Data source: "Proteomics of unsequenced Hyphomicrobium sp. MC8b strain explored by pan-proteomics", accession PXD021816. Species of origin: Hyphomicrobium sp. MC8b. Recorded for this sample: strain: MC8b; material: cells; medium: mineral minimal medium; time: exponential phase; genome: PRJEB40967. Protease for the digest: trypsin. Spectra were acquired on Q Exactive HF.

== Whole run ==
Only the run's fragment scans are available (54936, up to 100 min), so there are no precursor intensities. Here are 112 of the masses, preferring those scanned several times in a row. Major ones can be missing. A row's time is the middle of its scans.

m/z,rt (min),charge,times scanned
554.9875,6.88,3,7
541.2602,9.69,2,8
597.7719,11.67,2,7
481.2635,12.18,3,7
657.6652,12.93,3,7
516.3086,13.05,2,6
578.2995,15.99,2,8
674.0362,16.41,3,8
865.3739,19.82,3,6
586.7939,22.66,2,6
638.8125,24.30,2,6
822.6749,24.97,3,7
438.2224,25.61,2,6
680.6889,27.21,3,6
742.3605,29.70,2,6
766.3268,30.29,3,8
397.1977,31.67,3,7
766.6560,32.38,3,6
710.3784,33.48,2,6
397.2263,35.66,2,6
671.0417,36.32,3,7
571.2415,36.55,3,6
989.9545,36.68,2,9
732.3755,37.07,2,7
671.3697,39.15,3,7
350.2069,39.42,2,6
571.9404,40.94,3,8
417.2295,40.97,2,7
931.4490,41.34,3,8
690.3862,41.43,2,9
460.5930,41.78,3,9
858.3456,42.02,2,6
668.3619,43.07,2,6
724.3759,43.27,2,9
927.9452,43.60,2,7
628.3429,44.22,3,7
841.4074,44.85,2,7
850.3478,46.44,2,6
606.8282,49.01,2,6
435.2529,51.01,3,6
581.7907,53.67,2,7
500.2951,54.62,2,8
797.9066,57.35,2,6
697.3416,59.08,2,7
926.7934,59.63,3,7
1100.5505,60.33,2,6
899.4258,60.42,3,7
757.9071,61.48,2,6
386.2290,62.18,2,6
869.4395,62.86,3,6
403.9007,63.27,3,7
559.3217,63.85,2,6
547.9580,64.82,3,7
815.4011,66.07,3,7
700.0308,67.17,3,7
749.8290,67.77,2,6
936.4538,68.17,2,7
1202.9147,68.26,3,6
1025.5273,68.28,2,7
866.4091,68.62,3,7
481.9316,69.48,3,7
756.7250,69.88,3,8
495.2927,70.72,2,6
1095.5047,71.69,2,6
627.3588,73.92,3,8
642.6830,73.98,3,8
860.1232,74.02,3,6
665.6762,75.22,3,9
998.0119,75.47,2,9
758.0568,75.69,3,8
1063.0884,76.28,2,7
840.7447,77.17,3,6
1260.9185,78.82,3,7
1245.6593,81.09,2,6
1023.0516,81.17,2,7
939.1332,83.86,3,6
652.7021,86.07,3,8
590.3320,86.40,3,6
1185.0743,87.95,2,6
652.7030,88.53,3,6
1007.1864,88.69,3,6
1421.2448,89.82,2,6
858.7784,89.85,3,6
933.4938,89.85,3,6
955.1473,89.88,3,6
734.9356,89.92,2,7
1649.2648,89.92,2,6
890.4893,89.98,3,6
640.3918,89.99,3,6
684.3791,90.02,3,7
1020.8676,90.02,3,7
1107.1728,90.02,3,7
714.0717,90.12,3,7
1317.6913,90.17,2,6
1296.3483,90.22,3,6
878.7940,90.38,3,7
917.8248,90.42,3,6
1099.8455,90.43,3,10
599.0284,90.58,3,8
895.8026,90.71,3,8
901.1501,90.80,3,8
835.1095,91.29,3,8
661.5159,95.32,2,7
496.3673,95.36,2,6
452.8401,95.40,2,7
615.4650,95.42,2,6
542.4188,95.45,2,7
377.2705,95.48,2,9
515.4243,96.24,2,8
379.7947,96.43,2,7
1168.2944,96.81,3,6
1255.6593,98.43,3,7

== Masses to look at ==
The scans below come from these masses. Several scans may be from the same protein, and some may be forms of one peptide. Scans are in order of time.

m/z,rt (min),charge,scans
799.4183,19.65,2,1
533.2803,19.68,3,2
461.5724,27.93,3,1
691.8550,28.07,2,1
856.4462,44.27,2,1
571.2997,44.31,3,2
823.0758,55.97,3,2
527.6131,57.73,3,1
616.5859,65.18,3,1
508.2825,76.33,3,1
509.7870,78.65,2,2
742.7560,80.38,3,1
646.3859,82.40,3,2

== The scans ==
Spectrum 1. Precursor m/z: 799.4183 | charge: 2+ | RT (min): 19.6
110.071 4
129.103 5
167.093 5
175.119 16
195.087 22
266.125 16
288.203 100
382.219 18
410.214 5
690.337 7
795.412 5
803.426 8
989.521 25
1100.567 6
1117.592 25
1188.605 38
Peptide: SKGHAQSVIETGDLR (high)
Fragment ions: 110.071 (imm(H)), 167.093 (internal-GH-CO), 175.119 (y1), 195.087 (internal-GH), 266.125 (internal-GHA), 288.203 (y2), 382.219 (a4), 410.214 (b4), 690.337 (y6), 795.412 (b8), 803.426 (y7), 989.521 (y9), 1100.567 (y10-NH3), 1117.592 (y10), 1188.605 (y11)

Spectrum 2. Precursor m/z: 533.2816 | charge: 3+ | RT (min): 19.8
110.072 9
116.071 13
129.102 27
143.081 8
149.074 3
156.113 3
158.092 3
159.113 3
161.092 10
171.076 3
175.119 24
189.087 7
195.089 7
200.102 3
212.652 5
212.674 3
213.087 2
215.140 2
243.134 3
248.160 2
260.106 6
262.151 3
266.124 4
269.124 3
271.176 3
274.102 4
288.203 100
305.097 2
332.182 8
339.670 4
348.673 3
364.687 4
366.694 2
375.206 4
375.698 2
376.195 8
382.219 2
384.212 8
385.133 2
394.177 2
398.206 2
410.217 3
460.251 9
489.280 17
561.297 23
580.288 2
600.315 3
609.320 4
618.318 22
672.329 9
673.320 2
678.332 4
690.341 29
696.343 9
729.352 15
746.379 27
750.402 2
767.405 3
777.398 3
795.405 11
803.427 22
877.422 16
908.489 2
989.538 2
Same neutral mass as scan 1, in a different charge state and at about the same time. Recurring here: scan 1's b4, b8, y1, y2, y6, y7 and y9.
Peptide: SKGHAQSVIETGDLR (high)
Fragment ions: 110.072 (imm(H)), 158.092 (y1-NH3), 175.119 (y1), 195.089 (internal-GH), 200.102 (internal-AQ), 215.140 (internal-IE-CO), 243.134 (internal-IE), 266.124 (internal-GHA), 271.176 (y2-NH3), 274.102 (internal-TGD), 288.203 (y2), 339.670 (b7-H2O++), 348.673 (b7++), 382.219 (a4), 398.206 (b8++), 410.217 (b4), 460.251 (y4), 561.297 (y5), 609.320 (b6), 672.329 (y6-H2O), 673.320 (y6-NH3), 678.332 (b7-H2O), 690.341 (y6), 696.343 (b7), 777.398 (b8-H2O), 795.405 (b8), 803.427 (y7), 908.489 (b9), 989.538 (y9)
Apparently also in the isolation window: STMQELNSR/2 at m/z 533.25, with 189.087 (b2), 262.151 (y2), 376.195 (y3), 489.280 (y4), 618.318 (y5), 746.379 (y6), 877.422 (y7)

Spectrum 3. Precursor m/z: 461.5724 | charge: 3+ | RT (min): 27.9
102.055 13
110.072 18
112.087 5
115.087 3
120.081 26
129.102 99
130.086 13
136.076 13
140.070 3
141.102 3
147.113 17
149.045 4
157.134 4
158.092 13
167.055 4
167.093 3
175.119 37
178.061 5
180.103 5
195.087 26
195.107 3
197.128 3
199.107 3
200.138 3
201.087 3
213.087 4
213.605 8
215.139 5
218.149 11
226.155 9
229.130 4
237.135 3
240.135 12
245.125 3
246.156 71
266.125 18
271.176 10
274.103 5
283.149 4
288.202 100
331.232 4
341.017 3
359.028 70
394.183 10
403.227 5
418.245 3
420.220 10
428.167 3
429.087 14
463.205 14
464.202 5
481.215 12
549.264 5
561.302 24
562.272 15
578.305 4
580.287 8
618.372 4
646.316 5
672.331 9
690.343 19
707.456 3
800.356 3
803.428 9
Against scan 1, this peptide measures about 215.13 Da lighter. Recurring here: scan 1's y1, y2, y6 and y7. Shifted by that mass: scan 1's b4 to 195.087 (b2 here), b8 to 580.287 (b6 here).
Peptide: GHAQSVIETGDLR (high)
Fragment ions: 102.055 (imm(E)), 110.072 (imm(H)), 112.087 (imm(R-NH3)), 158.092 (y1-NH3), 167.093 (a2), 175.119 (y1), 195.087 (b2), 266.125 (b3), 271.176 (y2-NH3), 274.103 (internal-TGD), 288.202 (y2), 394.183 (b4), 403.227 (y3), 463.205 (b5-H2O), 481.215 (b5), 561.302 (y5), 562.272 (b6-H2O), 580.287 (b6), 672.331 (y6-H2O), 690.343 (y6), 803.428 (y7)

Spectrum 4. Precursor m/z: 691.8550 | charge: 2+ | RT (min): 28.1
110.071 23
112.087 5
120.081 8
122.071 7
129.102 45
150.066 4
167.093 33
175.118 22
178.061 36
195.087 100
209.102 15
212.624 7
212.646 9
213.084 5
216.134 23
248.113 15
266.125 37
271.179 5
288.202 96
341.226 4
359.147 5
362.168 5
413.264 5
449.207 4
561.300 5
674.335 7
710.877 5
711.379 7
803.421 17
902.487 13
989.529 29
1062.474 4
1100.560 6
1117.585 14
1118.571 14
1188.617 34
Same neutral mass as scan 3, at another charge and at about the same time. The peaks in common include scan 3's b2, b3, y1, y2, y5 and y7.
Peptide: GHAQSVIETGDLR (high)
Fragment ions: 110.071 (imm(H)), 112.087 (imm(R-NH3)), 167.093 (a2), 175.118 (y1), 195.087 (b2), 209.102 (internal-HA), 248.113 (b3-H2O), 266.125 (b3), 271.179 (y2-NH3), 288.202 (y2), 561.300 (y5), 803.421 (y7), 902.487 (y8), 989.529 (y9), 1100.560 (y10-NH3), 1117.585 (y10), 1188.617 (y11)

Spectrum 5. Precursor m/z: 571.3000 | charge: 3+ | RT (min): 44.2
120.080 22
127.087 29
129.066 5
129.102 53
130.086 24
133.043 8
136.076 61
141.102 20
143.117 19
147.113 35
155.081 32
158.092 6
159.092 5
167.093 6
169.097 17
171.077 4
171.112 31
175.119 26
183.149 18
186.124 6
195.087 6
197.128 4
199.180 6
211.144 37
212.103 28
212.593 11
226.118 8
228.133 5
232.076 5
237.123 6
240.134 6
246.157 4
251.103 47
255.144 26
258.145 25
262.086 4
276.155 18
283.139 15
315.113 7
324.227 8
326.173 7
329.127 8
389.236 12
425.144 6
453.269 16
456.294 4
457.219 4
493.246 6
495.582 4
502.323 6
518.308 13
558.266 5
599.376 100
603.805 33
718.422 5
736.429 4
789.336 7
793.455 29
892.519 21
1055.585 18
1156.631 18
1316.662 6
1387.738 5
Peptide: LGGPAC[+57.0215]TYVGHPLIEK (high)
Fragment ions: 127.087 (internal-GP-CO), 129.102 (y1-H2O), 130.086 (y1-NH3), 133.043 (imm(C(cam))), 136.076 (imm(Y)), 141.102 (internal-PA-CO), 143.117 (a2), 147.113 (y1), 155.081 (internal-GP), 167.093 (internal-GH-CO), 169.097 (internal-PA), 171.112 (b2), 183.149 (internal-PL-CO), 195.087 (internal-GH), 211.144 (internal-PL), 212.103 (internal-GGP), 226.118 (internal-GPA), 228.133 (b3), 232.076 (internal-AC[+57.0215]), 258.145 (y2-H2O), 262.086 (internal-C[+57.0215]T), 276.155 (y2), 283.139 (internal-GGPA), 324.227 (internal-PLI), 329.127 (internal-PAC[+57.0215]), 389.236 (y3), 425.144 (internal-C[+57.0215]TY), 453.269 (internal-PLIE), 457.219 (internal-YVGH), 502.323 (y4), 599.376 (y5), 718.422 (y6-H2O), 736.429 (y6), 793.455 (y7), 892.519 (y8), 1055.585 (y9), 1156.631 (y10), 1316.662 (y11)

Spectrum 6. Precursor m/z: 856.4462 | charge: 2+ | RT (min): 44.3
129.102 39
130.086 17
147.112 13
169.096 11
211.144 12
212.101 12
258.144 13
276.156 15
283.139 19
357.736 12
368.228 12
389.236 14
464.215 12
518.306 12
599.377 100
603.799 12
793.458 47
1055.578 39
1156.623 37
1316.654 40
Same neutral mass as scan 5, in a different charge state and at about the same time. The peaks in common include scan 5's y1, y2, y3, y5, y7, y9, y10 and y11.
Peptide: LGGPAC[+57.0215]TYVGHPLIEK (high)
Fragment ions: 129.102 (y1-H2O), 130.086 (y1-NH3), 147.112 (y1), 169.096 (internal-PA), 211.144 (internal-PL), 212.101 (internal-GGP), 258.144 (y2-H2O), 276.156 (y2), 283.139 (internal-GGPA), 389.236 (y3), 599.377 (y5), 793.458 (y7), 1055.578 (y9), 1156.623 (y10), 1316.654 (y11)

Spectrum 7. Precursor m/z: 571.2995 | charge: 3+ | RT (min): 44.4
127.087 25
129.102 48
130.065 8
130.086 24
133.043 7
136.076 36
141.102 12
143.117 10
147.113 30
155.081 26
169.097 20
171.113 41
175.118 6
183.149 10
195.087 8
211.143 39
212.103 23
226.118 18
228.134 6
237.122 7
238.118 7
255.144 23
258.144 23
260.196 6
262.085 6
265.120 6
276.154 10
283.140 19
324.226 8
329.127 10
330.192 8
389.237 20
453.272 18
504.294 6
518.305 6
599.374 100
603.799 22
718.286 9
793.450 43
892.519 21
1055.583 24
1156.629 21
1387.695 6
Same neutral mass as scan 6, at another charge and at about the same time. The peaks in common include that scan's y1, y2, y3, y5, y7, y9 and y10.
Peptide: LGGPAC[+57.0215]TYVGHPLIEK (high)
Fragment ions: 127.087 (internal-GP-CO), 129.102 (y1-H2O), 130.086 (y1-NH3), 133.043 (imm(C(cam))), 136.076 (imm(Y)), 141.102 (internal-PA-CO), 143.117 (a2), 147.113 (y1), 155.081 (internal-GP), 169.097 (internal-PA), 171.113 (b2), 183.149 (internal-PL-CO), 195.087 (internal-GH), 211.143 (internal-PL), 212.103 (internal-GGP), 226.118 (internal-GPA), 228.134 (b3), 258.144 (y2-H2O), 262.085 (internal-C[+57.0215]T), 276.154 (y2), 283.140 (internal-GGPA), 324.226 (internal-PLI), 329.127 (internal-PAC[+57.0215]), 389.237 (y3), 453.272 (internal-PLIE), 599.374 (y5), 793.450 (y7), 892.519 (y8), 1055.583 (y9), 1156.629 (y10), 1387.695 (y12)

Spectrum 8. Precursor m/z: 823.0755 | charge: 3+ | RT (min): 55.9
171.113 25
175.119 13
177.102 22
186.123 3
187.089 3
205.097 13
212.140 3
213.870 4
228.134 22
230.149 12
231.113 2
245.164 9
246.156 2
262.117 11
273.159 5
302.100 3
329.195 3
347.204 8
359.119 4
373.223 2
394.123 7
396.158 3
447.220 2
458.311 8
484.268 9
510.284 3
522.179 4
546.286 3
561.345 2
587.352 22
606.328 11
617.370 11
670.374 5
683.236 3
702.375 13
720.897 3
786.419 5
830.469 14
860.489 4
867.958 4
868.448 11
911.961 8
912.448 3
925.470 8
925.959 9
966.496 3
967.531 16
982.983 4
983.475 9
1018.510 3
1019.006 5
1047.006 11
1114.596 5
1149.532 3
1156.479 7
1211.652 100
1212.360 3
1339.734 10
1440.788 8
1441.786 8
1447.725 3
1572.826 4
Peptide: GLGFGADDYMTKPFHKDELVAR (high)
Fragment ions: 171.113 (b2), 175.119 (y1), 177.102 (internal-GF-CO), 205.097 (internal-GF), 212.140 (internal-TK-H2O), 228.134 (b3), 230.149 (internal-TK), 246.156 (y2), 262.117 (internal-GFG), 302.100 (internal-ADD), 359.119 (internal-GADD), 373.223 (internal-KPF), 394.123 (internal-DDY), 396.158 (internal-YMT), 458.311 (y4), 484.268 (y8++), 510.284 (internal-KPFH), 587.352 (y5), 606.328 (y10++), 670.374 (y11++), 702.375 (y6), 720.897 (y12++), 786.419 (y13++), 830.469 (y7), 867.958 (y14++), 925.470 (y15++), 967.531 (y8), 982.983 (y16++), 1018.510 (y17++), 1019.006 (y17++ M+1), 1047.006 (y18++), 1114.596 (y9), 1211.652 (y10), 1339.734 (y11), 1440.788 (y12), 1441.786 (y12 M+1)

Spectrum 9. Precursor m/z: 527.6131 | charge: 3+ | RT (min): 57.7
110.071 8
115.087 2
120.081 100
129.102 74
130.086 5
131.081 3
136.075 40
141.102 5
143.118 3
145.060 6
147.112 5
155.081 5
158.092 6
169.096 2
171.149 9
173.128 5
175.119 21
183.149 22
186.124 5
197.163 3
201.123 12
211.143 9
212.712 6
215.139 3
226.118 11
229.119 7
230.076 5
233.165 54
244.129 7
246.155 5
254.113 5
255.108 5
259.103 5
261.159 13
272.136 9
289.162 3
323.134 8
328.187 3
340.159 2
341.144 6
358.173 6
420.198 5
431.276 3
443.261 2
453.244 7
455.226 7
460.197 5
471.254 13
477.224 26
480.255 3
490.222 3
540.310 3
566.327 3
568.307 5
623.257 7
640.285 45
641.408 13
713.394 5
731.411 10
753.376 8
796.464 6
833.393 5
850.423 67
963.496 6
Peptide: FINDKIPIYGMNR (high)
Fragment ions: 120.081 (imm(F)), 136.075 (imm(Y)), 158.092 (y1-NH3), 175.119 (y1), 183.149 (internal-IP-CO), 211.143 (internal-IP), 230.076 (internal-ND), 233.165 (a2), 244.129 (internal-DK), 261.159 (b2), 272.136 (y2-NH3), 289.162 (y2), 358.173 (b3-NH3), 420.198 (y3), 460.197 (y4-NH3), 471.254 (internal-INDK), 477.224 (y4), 490.222 (b4), 623.257 (y5-NH3), 640.285 (y5), 713.394 (b6-H2O), 731.411 (b6), 753.376 (y6), 833.393 (y7-NH3), 850.423 (y7), 963.496 (y8)

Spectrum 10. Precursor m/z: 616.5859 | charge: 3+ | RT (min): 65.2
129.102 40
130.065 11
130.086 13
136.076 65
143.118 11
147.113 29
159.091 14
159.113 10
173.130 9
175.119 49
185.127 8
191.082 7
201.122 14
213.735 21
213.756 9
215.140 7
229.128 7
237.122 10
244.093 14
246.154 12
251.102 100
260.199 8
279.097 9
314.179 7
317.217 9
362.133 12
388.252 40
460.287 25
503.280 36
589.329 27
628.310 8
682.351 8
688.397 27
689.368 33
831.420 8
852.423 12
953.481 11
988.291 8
Peptide: no reliable match

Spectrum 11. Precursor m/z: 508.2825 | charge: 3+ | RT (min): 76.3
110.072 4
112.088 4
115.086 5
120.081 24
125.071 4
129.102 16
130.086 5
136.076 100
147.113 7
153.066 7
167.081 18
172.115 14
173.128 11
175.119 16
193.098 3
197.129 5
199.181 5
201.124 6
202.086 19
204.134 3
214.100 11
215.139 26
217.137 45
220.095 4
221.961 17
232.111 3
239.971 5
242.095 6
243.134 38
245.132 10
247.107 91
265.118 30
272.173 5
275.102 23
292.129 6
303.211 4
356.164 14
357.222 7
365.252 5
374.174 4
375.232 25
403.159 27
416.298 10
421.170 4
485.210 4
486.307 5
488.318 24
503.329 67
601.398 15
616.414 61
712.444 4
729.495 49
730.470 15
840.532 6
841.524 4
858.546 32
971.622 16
Peptide: EYQMLELLSLRK (high)
Fragment ions: 112.088 (imm(R-NH3)), 129.102 (y1-H2O), 130.086 (y1-NH3), 136.076 (imm(Y)), 147.113 (y1), 173.128 (internal-LS-CO), 201.124 (internal-LS), 215.139 (internal-LE-CO), 217.137 (internal-ML-CO), 243.134 (internal-LE), 245.132 (internal-ML), 265.118 (a2), 275.102 (b2-H2O), 292.129 (internal-YQ), 303.211 (y2), 356.164 (internal-MLE-H2O), 357.222 (internal-SLR), 365.252 (y6++), 374.174 (internal-MLE), 403.159 (b3-H2O), 416.298 (y3), 421.170 (b3), 503.329 (y4), 616.414 (y5), 729.495 (y6), 840.532 (y7-H2O), 841.524 (y7-NH3), 858.546 (y7), 971.622 (y8)

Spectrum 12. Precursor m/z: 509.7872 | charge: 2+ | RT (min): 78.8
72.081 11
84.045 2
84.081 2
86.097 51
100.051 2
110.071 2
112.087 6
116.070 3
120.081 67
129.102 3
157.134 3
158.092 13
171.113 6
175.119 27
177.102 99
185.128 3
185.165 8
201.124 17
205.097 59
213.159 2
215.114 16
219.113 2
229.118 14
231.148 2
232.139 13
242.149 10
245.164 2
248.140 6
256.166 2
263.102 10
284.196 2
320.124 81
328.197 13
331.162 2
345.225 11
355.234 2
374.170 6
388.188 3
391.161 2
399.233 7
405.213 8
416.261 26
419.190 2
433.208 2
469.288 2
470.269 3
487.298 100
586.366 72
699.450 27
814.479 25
Peptide: GFDLVAALGR (high)
Fragment ions: 72.081 (imm(V)), 86.097 (imm(L/I)), 112.087 (imm(R-NH3)), 120.081 (imm(F)), 157.134 (internal-AL-CO), 158.092 (y1-NH3), 171.113 (internal-VA), 175.119 (y1), 177.102 (a2), 185.128 (internal-AL), 185.165 (internal-LV-CO), 201.124 (internal-DL-CO), 205.097 (b2), 213.159 (internal-LV), 215.114 (y2-NH3), 229.118 (internal-DL), 232.139 (y2), 242.149 (internal-VAA), 256.166 (internal-AAL), 263.102 (internal-FD), 284.196 (internal-LVA), 320.124 (b3), 328.197 (y3-NH3), 345.225 (y3), 355.234 (internal-LVAA), 399.233 (y4-NH3), 405.213 (a4), 416.261 (y4), 433.208 (b4), 470.269 (y5-NH3), 487.298 (y5), 586.366 (y6), 699.450 (y7), 814.479 (y8)

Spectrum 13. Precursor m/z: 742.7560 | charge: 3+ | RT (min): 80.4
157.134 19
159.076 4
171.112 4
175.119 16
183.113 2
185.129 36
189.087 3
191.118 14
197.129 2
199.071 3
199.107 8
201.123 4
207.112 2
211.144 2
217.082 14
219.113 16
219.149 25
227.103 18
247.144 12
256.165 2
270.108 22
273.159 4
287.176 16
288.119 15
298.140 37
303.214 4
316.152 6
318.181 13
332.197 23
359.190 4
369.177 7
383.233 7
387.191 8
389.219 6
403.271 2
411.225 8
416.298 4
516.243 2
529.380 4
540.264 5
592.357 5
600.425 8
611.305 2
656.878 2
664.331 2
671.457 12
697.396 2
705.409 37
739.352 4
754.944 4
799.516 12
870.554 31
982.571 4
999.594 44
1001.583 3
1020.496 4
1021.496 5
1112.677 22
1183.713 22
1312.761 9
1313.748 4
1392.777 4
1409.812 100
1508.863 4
Peptide: IAFVASEVPEAIEAQAALIKR (high)
Fragment ions: 157.134 (a2), 159.076 (internal-AS), 171.112 (internal-VA), 175.119 (y1), 185.129 (b2), 189.087 (internal-SE-CO), 191.118 (internal-AF-CO), 197.129 (internal-VP), 199.071 (internal-SE-H2O), 199.107 (internal-PE-CO), 217.082 (internal-SE), 219.113 (internal-AF), 219.149 (internal-FV-CO), 227.103 (internal-PE), 247.144 (internal-FV), 256.165 (internal-AAL), 270.108 (internal-ASE-H2O), 288.119 (internal-ASE), 298.140 (internal-PEA), 303.214 (y2), 316.152 (internal-SEV), 318.181 (internal-AFV), 332.197 (b3), 387.191 (internal-VASE), 389.219 (internal-AFVA), 411.225 (internal-PEAI), 416.298 (y3), 529.380 (y4), 540.264 (internal-PEAIE), 592.357 (y11++), 600.425 (y5), 611.305 (internal-PEAIEA), 656.878 (y12++), 671.457 (y6), 705.409 (y13++), 754.944 (y14++), 799.516 (y7), 870.554 (y8), 982.571 (y9-NH3), 999.594 (y9), 1112.677 (y10), 1183.713 (y11), 1312.761 (y12), 1392.777 (y13-NH3), 1409.812 (y13)

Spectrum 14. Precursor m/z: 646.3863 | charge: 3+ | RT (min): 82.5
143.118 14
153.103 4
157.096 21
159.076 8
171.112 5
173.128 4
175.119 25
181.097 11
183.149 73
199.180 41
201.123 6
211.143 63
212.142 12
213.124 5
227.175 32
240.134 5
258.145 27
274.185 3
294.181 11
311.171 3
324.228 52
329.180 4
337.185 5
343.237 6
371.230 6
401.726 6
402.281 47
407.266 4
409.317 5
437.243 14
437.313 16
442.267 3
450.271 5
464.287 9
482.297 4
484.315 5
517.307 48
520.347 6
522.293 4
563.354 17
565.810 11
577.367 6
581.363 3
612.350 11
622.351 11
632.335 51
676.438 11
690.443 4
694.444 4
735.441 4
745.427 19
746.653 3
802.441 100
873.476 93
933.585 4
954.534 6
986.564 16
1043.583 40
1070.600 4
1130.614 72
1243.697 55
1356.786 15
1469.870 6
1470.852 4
Peptide: VGTPILILSGLAGIDDKVR (high)
Fragment ions: 143.118 (internal-GL-CO), 157.096 (b2), 159.076 (internal-GT), 171.112 (internal-GL), 173.128 (internal-LS-CO), 175.119 (y1), 183.149 (internal-PI-CO), 199.180 (internal-IL-CO), 201.123 (internal-LS), 211.143 (internal-PI), 227.175 (internal-IL), 240.134 (b3-H2O), 258.145 (b3), 274.185 (y2), 324.228 (internal-PIL), 329.180 (internal-SGLA), 337.185 (b4-H2O), 371.230 (internal-ILSG), 401.726 (y7++), 402.281 (y3), 437.243 (y8++), 437.313 (internal-PILI), 450.271 (b5-H2O), 517.307 (y4), 522.293 (y10++), 563.354 (b6-H2O), 565.810 (y11++), 581.363 (b6), 622.351 (y12++), 632.335 (y5), 676.438 (b7-H2O), 694.444 (b7), 735.441 (y14++), 745.427 (y6), 802.441 (y7), 873.476 (y8), 933.585 (b10-H2O), 986.564 (y9), 1043.583 (y10), 1130.614 (y11), 1243.697 (y12), 1356.786 (y13), 1469.870 (y14)

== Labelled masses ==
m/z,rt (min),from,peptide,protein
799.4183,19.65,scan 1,SKGHAQSVIETGDLR,Cell cycle response regulator CtrA (A0A1I7MYV6)
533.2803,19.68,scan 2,SKGHAQSVIETGDLR,Cell cycle response regulator CtrA (A0A1I7MYV6)
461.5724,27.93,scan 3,GHAQSVIETGDLR,Cell cycle response regulator CtrA (A0A1I7MYV6)
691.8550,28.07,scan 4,GHAQSVIETGDLR,Cell cycle response regulator CtrA (A0A1I7MYV6)
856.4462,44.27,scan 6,LGGPAC[+57.0215]TYVGHPLIEK,lpxB
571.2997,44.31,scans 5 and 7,LGGPAC[+57.0215]TYVGHPLIEK,lpxB
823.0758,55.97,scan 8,GLGFGADDYMTKPFHKDELVAR,Cell cycle response regulator CtrA (A0A1I7MYV6)
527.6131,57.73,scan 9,FINDKIPIYGMNR,nadK
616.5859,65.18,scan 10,not assigned,-
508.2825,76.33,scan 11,EYQMLELLSLRK,Cell cycle response regulator CtrA (A0A1I7MYV6)
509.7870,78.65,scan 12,GFDLVAALGR,lpxB
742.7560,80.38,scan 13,IAFVASEVPEAIEAQAALIKR,nadK
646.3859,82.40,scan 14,VGTPILILSGLAGIDDKVR,Cell cycle response regulator CtrA (A0A1I7MYV6)

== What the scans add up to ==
- Scans 1, 2, 3, 4, 8, 11 and 14: 5 peptides of Cell cycle response regulator CtrA (SAMN04488557_0803, A0A1I7MYV6, Hyphomicrobium facile). These scans cover residues 71-111, 119-133 and 154-165 of its 232 residues.
- Scans 5, 6, 7 and 12: 2 peptides of Lipid-A-disaccharide synthase (lpxB, A0A1I7NFW5, Hyphomicrobium facile). These scans cover residues 160-169 and 581-596 of its 822 residues.
- Scans 9 and 13: 2 peptides of NAD kinase (nadK, A0A1I7NBD4, Hyphomicrobium facile). These scans cover residues 11-31 and 59-71 of its 260 residues.